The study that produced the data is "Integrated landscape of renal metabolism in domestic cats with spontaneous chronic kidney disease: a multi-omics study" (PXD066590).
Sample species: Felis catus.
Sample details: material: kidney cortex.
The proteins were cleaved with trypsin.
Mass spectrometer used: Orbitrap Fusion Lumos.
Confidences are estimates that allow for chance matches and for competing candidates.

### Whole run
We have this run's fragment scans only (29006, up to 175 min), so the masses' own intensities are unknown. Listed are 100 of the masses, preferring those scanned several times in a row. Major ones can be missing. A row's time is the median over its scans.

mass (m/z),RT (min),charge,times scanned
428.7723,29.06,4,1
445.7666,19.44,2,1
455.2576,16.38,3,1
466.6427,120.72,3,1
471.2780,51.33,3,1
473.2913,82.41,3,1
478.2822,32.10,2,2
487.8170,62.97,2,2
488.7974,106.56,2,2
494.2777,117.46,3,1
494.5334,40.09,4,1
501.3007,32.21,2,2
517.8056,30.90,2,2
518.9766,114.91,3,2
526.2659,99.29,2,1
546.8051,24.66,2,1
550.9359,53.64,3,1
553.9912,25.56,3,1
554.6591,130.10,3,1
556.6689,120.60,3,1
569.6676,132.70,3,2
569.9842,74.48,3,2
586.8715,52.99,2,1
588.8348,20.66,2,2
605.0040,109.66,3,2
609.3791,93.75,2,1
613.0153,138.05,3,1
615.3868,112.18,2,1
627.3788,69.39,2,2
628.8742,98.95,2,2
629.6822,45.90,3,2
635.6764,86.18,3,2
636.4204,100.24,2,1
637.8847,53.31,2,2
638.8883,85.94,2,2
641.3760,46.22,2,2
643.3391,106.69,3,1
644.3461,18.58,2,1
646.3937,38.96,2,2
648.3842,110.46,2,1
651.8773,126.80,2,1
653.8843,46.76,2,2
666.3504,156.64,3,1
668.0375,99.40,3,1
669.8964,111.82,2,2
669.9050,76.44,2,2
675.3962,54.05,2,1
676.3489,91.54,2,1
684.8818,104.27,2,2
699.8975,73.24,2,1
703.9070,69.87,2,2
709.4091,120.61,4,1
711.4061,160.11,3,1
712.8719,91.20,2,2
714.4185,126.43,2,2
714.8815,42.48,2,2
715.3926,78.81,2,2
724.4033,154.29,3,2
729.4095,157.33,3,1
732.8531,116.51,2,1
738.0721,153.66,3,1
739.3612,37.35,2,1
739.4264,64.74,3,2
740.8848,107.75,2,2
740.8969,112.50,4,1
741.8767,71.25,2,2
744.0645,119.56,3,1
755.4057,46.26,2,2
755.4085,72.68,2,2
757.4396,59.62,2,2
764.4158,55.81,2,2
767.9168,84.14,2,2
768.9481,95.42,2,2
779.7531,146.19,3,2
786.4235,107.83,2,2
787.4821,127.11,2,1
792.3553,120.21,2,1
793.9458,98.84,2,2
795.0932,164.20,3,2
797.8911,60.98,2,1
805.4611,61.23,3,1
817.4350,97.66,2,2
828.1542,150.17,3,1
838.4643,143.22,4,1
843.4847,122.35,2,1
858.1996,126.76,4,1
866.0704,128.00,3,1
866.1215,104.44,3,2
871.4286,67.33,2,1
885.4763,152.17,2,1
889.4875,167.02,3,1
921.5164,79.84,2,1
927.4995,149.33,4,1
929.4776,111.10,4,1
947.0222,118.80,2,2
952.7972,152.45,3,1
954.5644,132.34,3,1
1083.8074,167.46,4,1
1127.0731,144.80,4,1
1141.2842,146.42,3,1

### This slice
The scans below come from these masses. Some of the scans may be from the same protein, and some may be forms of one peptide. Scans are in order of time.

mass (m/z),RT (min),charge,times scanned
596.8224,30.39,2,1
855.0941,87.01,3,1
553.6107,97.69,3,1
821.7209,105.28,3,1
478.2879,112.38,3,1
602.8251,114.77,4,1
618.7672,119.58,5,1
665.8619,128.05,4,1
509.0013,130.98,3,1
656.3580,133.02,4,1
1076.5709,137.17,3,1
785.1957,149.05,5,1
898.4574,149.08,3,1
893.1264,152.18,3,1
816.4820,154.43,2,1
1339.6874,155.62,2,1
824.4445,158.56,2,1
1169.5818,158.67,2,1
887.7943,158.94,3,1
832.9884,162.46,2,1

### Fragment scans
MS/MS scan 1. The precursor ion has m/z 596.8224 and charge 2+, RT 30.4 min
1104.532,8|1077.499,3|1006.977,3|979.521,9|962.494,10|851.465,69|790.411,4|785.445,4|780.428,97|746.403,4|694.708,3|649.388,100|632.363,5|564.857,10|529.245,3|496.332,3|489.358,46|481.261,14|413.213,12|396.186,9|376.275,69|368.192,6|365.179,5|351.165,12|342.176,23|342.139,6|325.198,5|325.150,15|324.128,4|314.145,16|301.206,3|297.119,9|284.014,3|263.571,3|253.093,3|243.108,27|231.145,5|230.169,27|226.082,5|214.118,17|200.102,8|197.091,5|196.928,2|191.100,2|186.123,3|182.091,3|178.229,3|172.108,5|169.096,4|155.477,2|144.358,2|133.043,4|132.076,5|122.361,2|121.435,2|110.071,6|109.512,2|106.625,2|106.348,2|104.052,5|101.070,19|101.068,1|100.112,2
Candidates, best first:
1) VNQAMC[Carbamidomethyl]LK[TMT6plex], 0.99
Ion assignments: y3 at 649.388, y4 at 780.428, y5 at 851.465, y1 at 376.275, y2 at 489.358, int(NQ) at 243.108, intact tag at 230.169, b3 at 342.176, immonium Q at 101.070, b2 at 214.118, int(NQA) at 314.145, b3-NH3 at 325.150, b4 at 413.213, y6-NH3 at 962.494, y6 at 979.521, b4-NH3 at 396.186, int(QA) at 200.102, int(QA-CO) at 172.108, y3-NH3 at 632.363, b2-NH3 at 197.091, immonium M at 104.052, immonium C(cam) at 133.043, a2 at 186.123

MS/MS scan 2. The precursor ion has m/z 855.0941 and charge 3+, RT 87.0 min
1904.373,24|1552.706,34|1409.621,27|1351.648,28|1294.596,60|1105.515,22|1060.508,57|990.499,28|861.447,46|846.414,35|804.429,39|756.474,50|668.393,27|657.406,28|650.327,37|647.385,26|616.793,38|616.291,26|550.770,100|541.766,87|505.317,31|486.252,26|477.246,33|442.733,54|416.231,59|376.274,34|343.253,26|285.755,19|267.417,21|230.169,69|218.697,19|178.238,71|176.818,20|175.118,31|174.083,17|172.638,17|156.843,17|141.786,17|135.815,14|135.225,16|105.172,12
Candidates, best first:
1) [TMT6plex]-TSHITDSEMLLDEGPSDEK[TMT6plex] picked at isotope +1, 0.99
Ion assignments: b8 2+ at 550.770, b8-H2O 2+ at 541.766, intact tag at 230.169, b6 2+ at 442.733, y6 at 861.447, y5 at 804.429, b9 2+ M+1 at 616.793, y1 at 376.274, b7-H2O 2+ at 477.246, y2 at 505.317, y7 at 990.499, b4 at 668.393, b9 2+ at 616.291, b7 2+ at 486.252, y8 at 1105.515

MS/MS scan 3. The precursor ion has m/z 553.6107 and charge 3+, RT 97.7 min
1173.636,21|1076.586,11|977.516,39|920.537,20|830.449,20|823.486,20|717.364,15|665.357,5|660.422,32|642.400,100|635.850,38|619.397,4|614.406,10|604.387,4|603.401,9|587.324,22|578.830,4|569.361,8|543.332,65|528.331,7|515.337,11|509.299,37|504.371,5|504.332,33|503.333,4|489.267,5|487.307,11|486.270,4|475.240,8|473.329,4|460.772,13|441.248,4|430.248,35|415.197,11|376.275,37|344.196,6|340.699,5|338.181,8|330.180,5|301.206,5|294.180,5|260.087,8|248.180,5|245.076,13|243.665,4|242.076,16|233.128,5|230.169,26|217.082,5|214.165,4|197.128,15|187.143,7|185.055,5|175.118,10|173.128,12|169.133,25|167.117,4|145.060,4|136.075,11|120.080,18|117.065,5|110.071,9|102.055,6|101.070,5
Candidates, best first: unknown

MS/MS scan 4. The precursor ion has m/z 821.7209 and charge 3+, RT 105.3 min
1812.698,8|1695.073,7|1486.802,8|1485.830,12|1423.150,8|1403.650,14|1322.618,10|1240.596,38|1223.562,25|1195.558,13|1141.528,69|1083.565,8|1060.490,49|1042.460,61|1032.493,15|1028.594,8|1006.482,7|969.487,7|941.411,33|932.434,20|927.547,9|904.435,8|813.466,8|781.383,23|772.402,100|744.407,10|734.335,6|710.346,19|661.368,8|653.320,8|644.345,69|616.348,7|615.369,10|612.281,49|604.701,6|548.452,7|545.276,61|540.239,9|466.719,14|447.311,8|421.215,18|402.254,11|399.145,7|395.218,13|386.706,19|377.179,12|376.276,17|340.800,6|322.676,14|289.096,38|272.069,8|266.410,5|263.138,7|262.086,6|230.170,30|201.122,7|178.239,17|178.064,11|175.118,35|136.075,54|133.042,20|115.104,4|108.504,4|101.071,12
Candidates, best first:
1) [TMT6plex]-GEEVQC[Carbamidomethyl]QYVVTC[Carbamidomethyl]AGLYSDR, 0.99
Ion assignments: b5 at 772.402, y10 at 1141.528, b4 at 644.345, b3 at 545.276, y9 at 1042.460, immonium Y at 136.075, y11-NH3 2+ at 612.281, b7 at 1060.490, int(QC[Carbamidomethyl]) at 289.096, y11 at 1240.596, y1 at 175.118, y8 at 941.411, intact tag at 230.170, b8 at 1223.562, y7 at 781.383, b6 at 932.434, immonium C(cam) at 133.042, y6 at 710.346, a7 at 1032.493, y12 at 1403.650, a8 at 1195.558, immonium Q at 101.071, y3 at 377.179, a5 at 744.407, b9 at 1322.618, y4 at 540.239, a6 at 904.435, y5 at 653.320, int(VT) at 201.122, int(YV) at 263.138, a4 at 616.348, int(TC[Carbamidomethyl]) at 262.086

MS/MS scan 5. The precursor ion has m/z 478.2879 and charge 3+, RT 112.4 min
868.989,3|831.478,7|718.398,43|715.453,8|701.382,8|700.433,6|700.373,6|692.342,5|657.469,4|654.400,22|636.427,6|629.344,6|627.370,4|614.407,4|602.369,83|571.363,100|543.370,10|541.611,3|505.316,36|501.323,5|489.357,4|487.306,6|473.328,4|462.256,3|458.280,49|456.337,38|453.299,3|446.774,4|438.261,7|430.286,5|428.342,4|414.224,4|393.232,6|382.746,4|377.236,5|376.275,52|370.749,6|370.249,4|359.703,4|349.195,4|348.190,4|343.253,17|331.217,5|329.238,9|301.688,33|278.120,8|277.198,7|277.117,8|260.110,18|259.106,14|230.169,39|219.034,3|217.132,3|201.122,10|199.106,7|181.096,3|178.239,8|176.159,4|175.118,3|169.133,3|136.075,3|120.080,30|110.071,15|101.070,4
Candidates, best first:
1) [TMT6plex]-VELM[Oxidation]LPEK[TMT6plex], 0.99
Ion assignments: b3 at 571.363, y3 at 602.369, y1 at 376.275, b2 at 458.280, b4 at 718.398, intact tag at 230.169, y2 at 505.316, y3 2+ at 301.688, b4-CH4SO at 654.400, a3 at 543.370, b1 at 329.238, y4 at 715.453, b5 at 831.478, y2-H2O at 487.306, a2 at 430.286

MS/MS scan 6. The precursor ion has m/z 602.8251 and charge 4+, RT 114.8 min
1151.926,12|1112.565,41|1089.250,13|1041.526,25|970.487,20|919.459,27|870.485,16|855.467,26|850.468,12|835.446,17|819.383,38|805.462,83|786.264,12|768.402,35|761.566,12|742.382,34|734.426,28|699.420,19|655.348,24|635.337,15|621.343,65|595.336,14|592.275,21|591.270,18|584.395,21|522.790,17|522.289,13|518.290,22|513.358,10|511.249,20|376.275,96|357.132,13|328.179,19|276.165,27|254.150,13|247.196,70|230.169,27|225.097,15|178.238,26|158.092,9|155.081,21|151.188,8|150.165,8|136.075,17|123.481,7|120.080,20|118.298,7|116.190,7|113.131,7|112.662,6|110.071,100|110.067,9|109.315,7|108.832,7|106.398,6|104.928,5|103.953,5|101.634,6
Candidates, best first:
1) [TMT6plex]-LYDIAHTPGVAADLSHIETR, 0.99
Ion assignments: immonium H at 110.071, b5 at 805.462, b3 at 621.343, y10 at 1112.565, b13-H2O 2+ at 768.402, y6 at 742.382, b4 at 734.426, intact tag at 230.169, y2 at 276.165, y7 at 855.467, y9 at 1041.526, y5 at 655.348, y4 at 518.290, int(PG) at 155.081, int(PGVAAD) at 511.249, y8 at 970.487, y5 2+ at 328.179, immonium Y at 136.075, int(SH) at 225.097, int(PGV) at 254.150, b7 2+ at 522.289, y1-NH3 at 158.092

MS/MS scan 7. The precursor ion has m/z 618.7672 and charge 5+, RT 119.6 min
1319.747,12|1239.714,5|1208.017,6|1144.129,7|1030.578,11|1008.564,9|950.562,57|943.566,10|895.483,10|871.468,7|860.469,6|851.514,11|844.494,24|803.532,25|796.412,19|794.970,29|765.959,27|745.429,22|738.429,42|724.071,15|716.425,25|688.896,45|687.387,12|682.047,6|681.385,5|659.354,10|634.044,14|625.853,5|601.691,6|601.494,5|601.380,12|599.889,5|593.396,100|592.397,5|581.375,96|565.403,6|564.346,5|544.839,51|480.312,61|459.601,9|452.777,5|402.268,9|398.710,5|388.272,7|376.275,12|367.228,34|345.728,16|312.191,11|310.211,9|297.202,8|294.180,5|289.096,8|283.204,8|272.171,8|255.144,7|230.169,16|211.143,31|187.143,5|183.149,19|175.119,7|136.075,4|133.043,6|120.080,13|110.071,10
Candidates, best first:
1) [TMT6plex]-HLLPLVQC[Carbamidomethyl]PTLIVHGEK[TMT6plex]DPLVPR, 0.99
Ion assignments: b3 at 593.396, y5 at 581.375, b2 at 480.312, y15 2+ at 950.562, y10 2+ at 688.896, y11 2+ at 738.429, b1 at 367.228, int(LP) at 211.143, y12 2+ at 794.970, b5 at 803.532, int(LP-CO) at 183.149, b4 2+ at 345.728, intact tag at 230.169, y15 3+ at 634.044, y16 3+ at 687.387, int(PTL) at 312.191, y16 2+ at 1030.578, y13 2+ at 851.514, int(GEK[TMT6plex]D) at 659.354, immonium H at 110.071, int(PLV) at 310.211, b5 2+ at 402.268, y10 3+ at 459.601, y2 at 272.171, b3 2+ at 297.202, int(QC[Carbamidomethyl]) at 289.096, y1 at 175.119, y2-NH3 at 255.144, immonium C(cam) at 133.043, y14 3+ at 601.691, a3 at 565.403, int(HGEK[TMT6plex]) at 681.385, y9 at 1239.714, int(PTL-H2O) at 294.180, y5-NH3 at 564.346

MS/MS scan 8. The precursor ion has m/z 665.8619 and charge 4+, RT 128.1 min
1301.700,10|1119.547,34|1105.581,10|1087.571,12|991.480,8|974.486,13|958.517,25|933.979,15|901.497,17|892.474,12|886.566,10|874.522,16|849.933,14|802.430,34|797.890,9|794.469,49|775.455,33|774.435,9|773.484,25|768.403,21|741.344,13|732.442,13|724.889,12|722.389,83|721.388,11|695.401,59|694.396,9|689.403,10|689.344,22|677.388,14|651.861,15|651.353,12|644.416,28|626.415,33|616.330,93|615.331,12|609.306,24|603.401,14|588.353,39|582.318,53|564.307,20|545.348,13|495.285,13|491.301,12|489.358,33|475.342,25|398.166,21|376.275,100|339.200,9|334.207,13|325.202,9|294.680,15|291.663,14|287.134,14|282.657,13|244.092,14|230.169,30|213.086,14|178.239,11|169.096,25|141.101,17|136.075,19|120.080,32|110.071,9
Candidates, best first:
1) [TMT6plex]-HGASLVPAYSFGENDIFHLK[TMT6plex], 0.99
Ion assignments: y1 at 376.275, b5 at 695.401, b4 at 582.318, b6 at 794.469, y3 at 626.415, y2 at 489.358, immonium F at 120.080, intact tag at 230.169, y4 at 773.484, int(PA) at 169.096, y11 2+ at 768.403, b4-H2O at 564.307, immonium Y at 136.075, int(PA-CO) at 141.101, y9 2+ M+1 at 651.861, y14 2+ at 933.979, y12 2+ at 849.933, b5-H2O at 677.388, int(EN) at 244.092, b4 2+ at 291.663, b4-H2O 2+ at 282.657, b3 at 495.285, y10 2+ at 724.889, y9 2+ at 651.353, y5 at 886.566, y9 at 1301.700, immonium H at 110.071, b5-H2O 2+ at 339.200
Looks chimeric with: [TMT6plex]-EIC[Carbamidomethyl]GLVGFC[Carbamidomethyl]EQVK[TMT6plex], 3+, precursor 666.36. Ions: y2 at 475.342, y3 at 603.401, b4 at 689.344, y4 at 732.442, b5 at 802.430, y5 at 892.474, b6 at 901.497, b7 at 958.517, b8 at 1105.581

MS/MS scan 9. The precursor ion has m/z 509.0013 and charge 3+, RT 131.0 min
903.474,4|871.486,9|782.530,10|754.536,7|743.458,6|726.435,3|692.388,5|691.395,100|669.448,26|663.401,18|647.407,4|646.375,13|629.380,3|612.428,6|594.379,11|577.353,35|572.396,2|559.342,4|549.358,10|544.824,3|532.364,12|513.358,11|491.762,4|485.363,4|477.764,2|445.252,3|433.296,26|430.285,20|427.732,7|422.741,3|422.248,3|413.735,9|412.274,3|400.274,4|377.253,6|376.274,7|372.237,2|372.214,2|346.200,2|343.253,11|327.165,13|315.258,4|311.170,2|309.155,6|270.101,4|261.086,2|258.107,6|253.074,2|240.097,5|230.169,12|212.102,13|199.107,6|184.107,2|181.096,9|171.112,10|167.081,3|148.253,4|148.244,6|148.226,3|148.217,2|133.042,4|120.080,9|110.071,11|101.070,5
Candidates, best first:
1) [TMT6plex]-IGIVGLPNVGK[TMT6plex], 0.99
Ion assignments: b5 at 669.448, y2 at 433.296, intact tag at 230.169, y3 at 532.364, b1 at 343.253, b3 at 513.358, b6 at 782.530, y1 at 376.274, a6 at 754.536, y5 at 743.458, b4 at 612.428, a1 at 315.258, a3 at 485.363, b2 at 400.274, y4-NH3 at 629.380, y5-NH3 at 726.435, y5 2+ at 372.237, int(PNV) at 311.170

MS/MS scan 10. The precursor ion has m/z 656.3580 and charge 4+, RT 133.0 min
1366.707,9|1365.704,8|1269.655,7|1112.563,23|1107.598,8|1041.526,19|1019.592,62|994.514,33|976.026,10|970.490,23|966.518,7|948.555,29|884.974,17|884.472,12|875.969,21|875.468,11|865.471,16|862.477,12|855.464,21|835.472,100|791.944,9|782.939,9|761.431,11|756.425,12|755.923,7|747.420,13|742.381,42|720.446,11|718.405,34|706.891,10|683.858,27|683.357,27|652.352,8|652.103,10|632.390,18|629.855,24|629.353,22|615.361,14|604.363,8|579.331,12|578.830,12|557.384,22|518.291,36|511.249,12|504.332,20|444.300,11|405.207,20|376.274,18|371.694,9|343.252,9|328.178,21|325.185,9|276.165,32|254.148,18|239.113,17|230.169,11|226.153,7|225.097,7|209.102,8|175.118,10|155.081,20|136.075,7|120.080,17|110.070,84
Compared with scan 6, this peptide measures about 214.13 Da heavier. Recurring here: scan 6's y2, y4, y5 2+, y6, y7, y8, y9 and y10. Moved by the same mass, divided by the ion's charge: scan 6's b3 to 835.472 (b5 here), b4 to 948.555 (b6 here), b5 to 1019.592 (b7 here), b7 2+ to 629.353 (b9 2+ here).
Candidates, best first:
1) [TMT6plex]-LTLYDIAHTPGVAADLSHIETR, 0.99
Ion assignments: b5 at 835.472, immonium H at 110.070, b7 at 1019.592, y6 at 742.381, y4 at 518.291, y2 at 276.165, b6 at 948.555, y13 2+ at 683.357, y13 2+ M+1 at 683.858, b9 2+ M+1 at 629.855, y10 at 1112.563, y8 at 970.490, b3 at 557.384, b9 2+ at 629.353, y5 2+ at 328.178, y7 at 855.464, b15-H2O 2+ M+1 at 875.969, y3 at 405.207, int(PG) at 155.081, y9 at 1041.526, int(PGV) at 254.148, b15 2+ M+1 at 884.974, int(HT) at 239.113, b12 2+ M+1 at 756.425, b15 2+ at 884.472, b8 2+ M+1 at 579.331, int(PGVAAD) at 511.249, b8 2+ at 578.830, b15-H2O 2+ at 875.468, b2 at 444.300, b4 at 720.446, intact tag at 230.169, p-NH3 4+ at 652.103, y1 at 175.118, y13 M+1 at 1366.707, y6 2+ at 371.694, b1 at 343.252, int(PGVA) at 325.185, y13 at 1365.704, int(AH) at 209.102, p-NH3 4+ M+1 at 652.352, b12 2+ at 755.923, immonium Y at 136.075, int(SH) at 225.097

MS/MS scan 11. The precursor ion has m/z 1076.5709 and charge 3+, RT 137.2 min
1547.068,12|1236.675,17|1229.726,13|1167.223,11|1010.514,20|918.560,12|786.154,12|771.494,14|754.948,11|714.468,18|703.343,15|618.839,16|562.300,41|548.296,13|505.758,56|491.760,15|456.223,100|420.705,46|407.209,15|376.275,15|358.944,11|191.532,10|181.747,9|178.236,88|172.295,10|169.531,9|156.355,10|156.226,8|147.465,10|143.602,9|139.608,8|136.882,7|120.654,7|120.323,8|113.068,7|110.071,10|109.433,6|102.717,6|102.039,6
Candidates, best first:
1) [TMT6plex]-TGEGEHAVLLLPGM[Oxidation]LGSGETDFGPQIK[TMT6plex], 0.90
Ion assignments: b7 2+ at 456.223, b8 2+ at 505.758, b6 2+ at 420.705, b9 2+ at 562.300, b8 at 1010.514, y4 at 714.468, b10 at 1236.675, b10 2+ at 618.839, b5 at 703.343, y1 at 376.275, y5 at 771.494, y6 at 918.560, immonium H at 110.071

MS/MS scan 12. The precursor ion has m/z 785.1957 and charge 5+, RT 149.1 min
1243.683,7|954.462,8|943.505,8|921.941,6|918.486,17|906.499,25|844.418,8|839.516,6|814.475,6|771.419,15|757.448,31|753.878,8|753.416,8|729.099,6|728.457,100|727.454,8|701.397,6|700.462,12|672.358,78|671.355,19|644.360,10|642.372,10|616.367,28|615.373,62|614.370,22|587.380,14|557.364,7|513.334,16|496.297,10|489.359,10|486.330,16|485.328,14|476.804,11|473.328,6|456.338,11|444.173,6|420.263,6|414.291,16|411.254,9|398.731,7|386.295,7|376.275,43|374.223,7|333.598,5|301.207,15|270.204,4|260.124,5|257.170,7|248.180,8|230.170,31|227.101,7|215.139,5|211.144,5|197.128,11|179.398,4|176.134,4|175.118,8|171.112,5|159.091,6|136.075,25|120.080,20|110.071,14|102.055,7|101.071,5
Candidates, best first:
1) [TMT6plex]-ILC[Carbamidomethyl]PTEEEVSHYHTLYM[Oxidation]QALETLFEEHK[TMT6plex], 0.90
Ion assignments: y1 at 376.275, intact tag at 230.170, b3 at 616.367, immonium Y at 136.075, immonium F at 120.080, y5 at 918.486, y2 at 513.334, y4 at 771.419, immonium H at 110.071, b2 at 456.338, y3 at 642.372, b11-H2O 2+ at 753.878, b6 at 943.505, b12 2+ at 844.418, b14-H2O 2+ at 954.462, y4-H2O at 753.416, y2 2+ at 257.170, immonium E at 102.055, b5 at 814.475, immonium Q at 101.071

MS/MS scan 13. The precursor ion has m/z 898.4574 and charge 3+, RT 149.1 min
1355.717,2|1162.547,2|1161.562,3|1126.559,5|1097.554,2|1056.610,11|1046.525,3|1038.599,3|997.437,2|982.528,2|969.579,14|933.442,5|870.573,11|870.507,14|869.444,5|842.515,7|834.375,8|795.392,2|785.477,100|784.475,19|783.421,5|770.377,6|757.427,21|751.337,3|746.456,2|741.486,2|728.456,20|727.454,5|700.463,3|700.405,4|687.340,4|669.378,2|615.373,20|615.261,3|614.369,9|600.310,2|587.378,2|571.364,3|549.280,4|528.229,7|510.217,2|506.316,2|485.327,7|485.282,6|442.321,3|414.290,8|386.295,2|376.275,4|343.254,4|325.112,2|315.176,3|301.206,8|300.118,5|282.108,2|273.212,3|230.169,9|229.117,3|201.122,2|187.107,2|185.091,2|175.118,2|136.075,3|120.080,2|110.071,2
Candidates, best first:
1) [TMT6plex]-LVEEGIVSPSDLDLVM[Oxidation]SDGLGM[Oxidation]R, 0.99
Ion assignments: b5 at 757.427, b6 at 870.507, b7 at 969.579, b8 at 1056.610, intact tag at 230.169, y8-CH4SO at 834.375, int(PSDLD) at 528.229, a6 at 842.515, y5-CH4SO at 485.282, int(PSD) at 300.118, y9-CH4SO at 933.442, b1 at 343.254, y7-CH4SO at 687.340, b4 at 700.405, y5 at 549.280, b3 at 571.364, b2 at 442.321, y7 at 751.337, y10-CH4SO at 1046.525, b8-H2O at 1038.599, y3-CH4SO at 315.176, y1 at 175.118, int(PSD-H2O) at 282.108, b11 at 1355.717, y6-CH4SO at 600.310, y9 at 997.437

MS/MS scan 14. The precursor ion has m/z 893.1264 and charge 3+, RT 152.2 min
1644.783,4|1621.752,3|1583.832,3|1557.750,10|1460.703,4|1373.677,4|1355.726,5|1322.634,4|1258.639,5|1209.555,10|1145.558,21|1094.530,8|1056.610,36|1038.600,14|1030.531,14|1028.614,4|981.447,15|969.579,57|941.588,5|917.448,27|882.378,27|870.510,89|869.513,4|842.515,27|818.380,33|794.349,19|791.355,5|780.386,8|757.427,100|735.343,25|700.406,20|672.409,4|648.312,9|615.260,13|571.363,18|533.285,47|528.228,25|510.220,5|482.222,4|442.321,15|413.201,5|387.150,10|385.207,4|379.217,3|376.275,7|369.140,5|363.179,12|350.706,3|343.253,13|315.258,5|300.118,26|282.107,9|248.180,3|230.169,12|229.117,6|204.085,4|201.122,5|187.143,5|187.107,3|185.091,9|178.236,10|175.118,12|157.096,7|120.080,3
Against scan 13, the neutral mass is about 15.99 Da lighter. The peaks in common include scan 13's b3, b4, b5, b6, b7, b8, b11 and y1. Moved by the same mass: scan 13's y5 to 533.285, y7 to 735.343, y9 to 981.447.
Candidates, best first:
1) [TMT6plex]-LVEEGIVSPSDLDLVM[Oxidation]SDGLGMR, 0.99
Ion assignments: b5 at 757.427, b6 at 870.510, b7 at 969.579, y5 at 533.285, b8 at 1056.610, y8-CH4SO at 818.380, a6 at 842.515, y9-CH4SO at 917.448, y8 at 882.378, int(PSD) at 300.118, y7 at 735.343, int(PSDLD) at 528.228, y11-CH4SO at 1145.558, b4 at 700.406, b3 at 571.363, b2 at 442.321, y9 at 981.447, b8-H2O at 1038.600, y10-CH4SO at 1030.531, b1 at 343.253, intact tag at 230.169, y3 at 363.179, y1 at 175.118, int(SPSD) at 387.150, y11 at 1209.555, y15-CH4SO at 1557.750, int(SP) at 185.091, int(PSD-H2O) at 282.107, y6 at 648.312, y10 at 1094.530, int(SP-CO) at 157.096, int(VE) at 229.117, y12-CH4SO at 1258.639, a7 at 941.588, int(PSDL) at 413.201, a1 at 315.258, int(VE-CO) at 201.122, b11 at 1355.726, a4 at 672.409, y14-CH4SO at 1460.703, y16-CH4SO at 1644.783, y13-CH4SO at 1373.677, a8 at 1028.614, y12 at 1322.634, y9-H2O 2+ at 482.222, int(VS) at 187.107, y15 at 1621.752, b13 at 1583.832

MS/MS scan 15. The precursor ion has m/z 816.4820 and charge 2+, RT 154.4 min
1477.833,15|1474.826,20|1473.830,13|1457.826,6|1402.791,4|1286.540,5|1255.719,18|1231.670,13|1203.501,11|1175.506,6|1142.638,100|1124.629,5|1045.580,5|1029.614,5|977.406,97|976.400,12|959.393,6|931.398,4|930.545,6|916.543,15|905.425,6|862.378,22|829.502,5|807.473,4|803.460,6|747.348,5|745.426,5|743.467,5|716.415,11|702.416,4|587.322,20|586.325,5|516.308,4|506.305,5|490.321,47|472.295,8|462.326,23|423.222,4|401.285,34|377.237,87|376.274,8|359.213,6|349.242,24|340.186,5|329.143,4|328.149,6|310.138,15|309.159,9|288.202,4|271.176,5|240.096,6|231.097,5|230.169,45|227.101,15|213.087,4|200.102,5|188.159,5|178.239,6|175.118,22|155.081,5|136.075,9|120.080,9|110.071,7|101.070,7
Candidates, best first:
1) [TMT6plex]-FIPEITVSDILR, 0.99
Ion assignments: y10 at 1142.638, b1 at 377.237, b2 at 490.321, intact tag at 230.169, y3 at 401.285, a1 at 349.242, a2 at 462.326, y1 at 175.118, y11 at 1255.719, y8 at 916.543, int(PE) at 227.101, b9 at 1231.670, b4 at 716.415, immonium F at 120.080, b6 at 930.545, y7 at 803.460, int(IPE) at 340.186, y10-H2O at 1124.629, b7 at 1029.614, b5 at 829.502, y2-NH3 at 271.176, y9 at 1045.580, y6 at 702.416, y2 at 288.202, p-H2O 2+ at 807.473, y4 at 516.308

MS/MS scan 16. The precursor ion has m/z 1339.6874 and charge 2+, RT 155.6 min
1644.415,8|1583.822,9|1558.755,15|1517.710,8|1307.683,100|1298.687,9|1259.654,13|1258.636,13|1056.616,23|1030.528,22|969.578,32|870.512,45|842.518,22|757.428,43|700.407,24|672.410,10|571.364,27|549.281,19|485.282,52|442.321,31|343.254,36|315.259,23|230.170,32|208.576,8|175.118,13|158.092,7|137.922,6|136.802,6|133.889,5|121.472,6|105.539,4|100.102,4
Candidates, best first:
1) [TMT6plex]-LVEEGIVSPSDLDLVMSDGLGM[Oxidation]R picked at isotope +1, 0.95
Ion assignments: y5-CH4SO at 485.282, b6 at 870.512, b5 at 757.428, b1 at 343.254, b7 at 969.578, intact tag at 230.170, b2 at 442.321, b3 at 571.364, b4 at 700.407, a1 at 315.259, b8 at 1056.616, a6 at 842.518, y10-CH4SO at 1030.528, y5 at 549.281, y12-CH4SO at 1258.636, y1 at 175.118, a4 at 672.410, b13 at 1583.822, y1-NH3 at 158.092

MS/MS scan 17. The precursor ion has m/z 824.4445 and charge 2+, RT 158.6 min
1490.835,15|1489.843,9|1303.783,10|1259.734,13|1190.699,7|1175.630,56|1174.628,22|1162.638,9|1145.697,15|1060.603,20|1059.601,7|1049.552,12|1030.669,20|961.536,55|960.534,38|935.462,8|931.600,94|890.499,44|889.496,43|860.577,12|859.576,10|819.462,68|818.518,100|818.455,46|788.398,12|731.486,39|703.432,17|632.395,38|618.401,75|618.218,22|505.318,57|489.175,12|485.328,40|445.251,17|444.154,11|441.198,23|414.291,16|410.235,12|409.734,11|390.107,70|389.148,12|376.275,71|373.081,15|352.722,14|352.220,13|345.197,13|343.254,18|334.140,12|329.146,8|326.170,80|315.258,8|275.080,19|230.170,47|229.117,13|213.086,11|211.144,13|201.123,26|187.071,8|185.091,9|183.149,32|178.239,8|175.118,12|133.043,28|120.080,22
Candidates, best first:
1) DIC[Carbamidomethyl]NDVLSLLEK[TMT6plex], 0.99
Ion assignments: y5 at 818.518, y6 at 931.600, y3 at 618.401, y1 at 376.275, int(C[Carbamidomethyl]ND) at 390.107, y2 at 505.318, intact tag at 230.170, y4 at 731.486, immonium C(cam) at 133.043, a2 at 201.123, b5 at 618.218, y7 at 1030.669, y8 at 1145.697, y9 at 1259.734, b2 at 229.117, int(C[Carbamidomethyl]NDV) at 489.175, b3 at 389.148, int(NDV) at 329.146

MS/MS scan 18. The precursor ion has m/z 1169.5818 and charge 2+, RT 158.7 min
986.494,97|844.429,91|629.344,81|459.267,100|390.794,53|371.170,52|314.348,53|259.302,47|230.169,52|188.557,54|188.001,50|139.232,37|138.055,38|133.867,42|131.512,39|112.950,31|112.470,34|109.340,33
Candidates, best first:
1) [TMT6plex]-DGNLIEDFVFDGGVGDIGNR, 0.60
Ion assignments: y4 at 459.267, b7 at 986.494, y9 at 844.429, b4 at 629.344, intact tag at 230.169

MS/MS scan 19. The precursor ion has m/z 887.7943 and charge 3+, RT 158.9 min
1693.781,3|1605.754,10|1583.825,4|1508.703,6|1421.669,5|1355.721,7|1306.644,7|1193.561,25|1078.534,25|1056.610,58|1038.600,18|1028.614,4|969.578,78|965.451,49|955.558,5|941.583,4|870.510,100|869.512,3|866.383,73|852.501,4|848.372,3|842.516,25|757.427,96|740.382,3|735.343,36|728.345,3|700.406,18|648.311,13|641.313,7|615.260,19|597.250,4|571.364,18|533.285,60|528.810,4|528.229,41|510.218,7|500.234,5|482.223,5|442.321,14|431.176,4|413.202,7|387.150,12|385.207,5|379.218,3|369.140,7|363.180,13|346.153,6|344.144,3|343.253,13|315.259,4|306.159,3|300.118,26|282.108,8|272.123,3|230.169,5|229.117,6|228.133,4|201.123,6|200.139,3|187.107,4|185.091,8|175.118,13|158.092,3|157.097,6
Relative to scan 14, the neutral mass is about 16.00 Da lighter. The peaks in common include scan 14's b8, b11, b13, y1, y3, y5, y6 and y7. Shifted by that mass: scan 14's y8 to 866.383, y9 to 965.451, y10 to 1078.534, y11 to 1193.561, y12 to 1306.644.
Candidates, best first:
1) [TMT6plex]-LVEEGIVSPSDLDLVMSDGLGMR, 0.99
Ion assignments: b6 at 870.510, b5 at 757.427, b7 at 969.578, y8 at 866.383, y5 at 533.285, b8 at 1056.610, y9 at 965.451, int(PSDLD) at 528.229, y7 at 735.343, int(PSD) at 300.118, y10 at 1078.534, y11 at 1193.561, a6 at 842.516, b4 at 700.406, b8-H2O at 1038.600, b3 at 571.364, b2 at 442.321, y6 at 648.311, y3 at 363.180, b1 at 343.253, y1 at 175.118, int(SPSD) at 387.150, y15 at 1605.754, int(SP) at 185.091, int(PSD-H2O) at 282.108, y12 at 1306.644, int(PSDL) at 413.202, b11 at 1355.721, int(PSDLDL) at 641.313, int(SP-CO) at 157.097, y3-NH3 at 346.153, int(VE-CO) at 201.123, y14 at 1508.703, int(VE) at 229.117, intact tag at 230.169, y13 at 1421.669, b6-H2O at 852.501, a1 at 315.259, b13 at 1583.825, int(GLG) at 228.133, a7 at 941.583, a8 at 1028.614, int(VS) at 187.107, int(SDLD) at 431.176, int(DLD) at 344.144, int(SPS) at 272.123, y2 at 306.159, y8-H2O at 848.372, y1-NH3 at 158.092

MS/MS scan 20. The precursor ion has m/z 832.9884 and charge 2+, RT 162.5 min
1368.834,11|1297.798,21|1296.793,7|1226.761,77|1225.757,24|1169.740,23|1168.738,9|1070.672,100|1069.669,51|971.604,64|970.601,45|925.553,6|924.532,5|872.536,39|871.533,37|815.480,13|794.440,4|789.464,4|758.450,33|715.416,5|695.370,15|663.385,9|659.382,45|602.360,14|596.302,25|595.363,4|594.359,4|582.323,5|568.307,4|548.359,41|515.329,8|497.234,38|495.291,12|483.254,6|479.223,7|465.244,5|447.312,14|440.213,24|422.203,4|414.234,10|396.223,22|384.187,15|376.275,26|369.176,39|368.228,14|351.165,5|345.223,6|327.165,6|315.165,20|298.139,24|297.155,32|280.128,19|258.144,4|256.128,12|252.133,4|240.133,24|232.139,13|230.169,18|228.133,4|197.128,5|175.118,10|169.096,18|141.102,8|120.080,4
Candidates, best first:
1) [Acetyl]-ASPAAGVVVIVGSGLIGR, 0.99
Ion assignments: y11 at 1069.669, y7 at 659.382, y10 at 970.601, b4 at 369.176, y9 M+1 at 872.536, b6 at 497.234, y9 at 871.533, y8 at 758.450, int(PAAG) at 297.155, b7 at 596.302, b3 at 298.139, int(PAA) at 240.133, y13 at 1225.757, b5 at 440.213, int(PAAGV) at 396.223, int(GSGL) at 315.165, b3-H2O at 280.128, int(PA) at 169.096, b8 at 695.370, y6 at 602.360, y2 at 232.139, int(SPA) at 256.128, int(PAAGVV) at 495.291, y1 at 175.118, y12 at 1168.738, y5 at 515.329, int(PA-CO) at 141.102, b6-H2O at 479.223, y14 at 1296.793, y3 at 345.223, int(SPAA) at 327.165, b4-H2O at 351.165, b9 at 794.440, b5-H2O at 422.203, a7 at 568.307, int(AGV) at 228.133, int(SGL) at 258.144

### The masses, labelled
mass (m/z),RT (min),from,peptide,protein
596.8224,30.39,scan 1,VNQAMC[Carbamidomethyl]LK[TMT6plex],CRYL1
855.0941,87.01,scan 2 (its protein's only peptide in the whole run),[TMT6plex]-TSHITDSEMLLDEGPSDEK[TMT6plex] picked at isotope +1,FAM169A (rests on one peptide)
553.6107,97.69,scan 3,not assigned,-
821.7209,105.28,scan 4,[TMT6plex]-GEEVQC[Carbamidomethyl]QYVVTC[Carbamidomethyl]AGLYSDR,L2HGDH
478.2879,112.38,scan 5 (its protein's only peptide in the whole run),[TMT6plex]-VELM[Oxidation]LPEK[TMT6plex],MPC2 (rests on one peptide)
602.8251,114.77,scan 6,[TMT6plex]-LYDIAHTPGVAADLSHIETR,MDH2
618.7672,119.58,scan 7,[TMT6plex]-HLLPLVQC[Carbamidomethyl]PTLIVHGEK[TMT6plex]DPLVPR,BPHL
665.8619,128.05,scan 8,[TMT6plex]-HGASLVPAYSFGENDIFHLK[TMT6plex],MOGAT3
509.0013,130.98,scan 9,[TMT6plex]-IGIVGLPNVGK[TMT6plex],OLA1
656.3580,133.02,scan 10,[TMT6plex]-LTLYDIAHTPGVAADLSHIETR,MDH2
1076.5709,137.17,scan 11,[TMT6plex]-TGEGEHAVLLLPGM[Oxidation]LGSGETDFGPQIK[TMT6plex],BPHL
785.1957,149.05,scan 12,[TMT6plex]-ILC[Carbamidomethyl]PTEEEVSHYHTLYM[Oxidation]QALETLFEEHK[TMT6plex],MOGAT3
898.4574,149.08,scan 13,[TMT6plex]-LVEEGIVSPSDLDLVM[Oxidation]SDGLGM[Oxidation]R,CRYL1
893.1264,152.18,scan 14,[TMT6plex]-LVEEGIVSPSDLDLVM[Oxidation]SDGLGMR,CRYL1
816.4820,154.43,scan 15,[TMT6plex]-FIPEITVSDILR,L2HGDH
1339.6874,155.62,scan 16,[TMT6plex]-LVEEGIVSPSDLDLVMSDGLGM[Oxidation]R picked at isotope +1,CRYL1
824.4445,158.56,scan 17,DIC[Carbamidomethyl]NDVLSLLEK[TMT6plex],YWHAZ
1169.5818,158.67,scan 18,[TMT6plex]-DGNLIEDFVFDGGVGDIGNR (uncertain),"L2HGDH, if the peptide is right"
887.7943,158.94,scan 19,[TMT6plex]-LVEEGIVSPSDLDLVMSDGLGMR,CRYL1
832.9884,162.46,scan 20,[Acetyl]-ASPAAGVVVIVGSGLIGR,CRYL1

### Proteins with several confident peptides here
- Scans 1, 13, 14, 16, 19 and 20: 3 peptides of L-gulonate 3-dehydrogenase (CRYL1, A0ABI7YSW0). These scans cover residues 2-19, 209-231 and 280-287 of its 319 residues.
- Scans 4 and 15: 2 peptides of L-2-hydroxyglutarate dehydrogenase, mitochondrial (L2HGDH, A0ABI7WK43). These scans cover residues 253-271 and 394-405 of its 469 residues. Scan 18 may belong here too.
- Scans 6 and 10: 2 peptides of Malate dehydrogenase, mitochondrial (MDH2, K0J107). These scans cover residues 53-74 of its 338 residues.
- Scans 7 and 11: 2 peptides of AB hydrolase-1 domain-containing protein (BPHL, A0ABI7ZMW6). These scans cover residues 56-82 and 227-249 of its 291 residues.
- Scans 8 and 12: 2 peptides of Acyltransferase (MOGAT3, A0ABI7W8V4). These scans cover residues 221-240 and 299-326 of its 340 residues.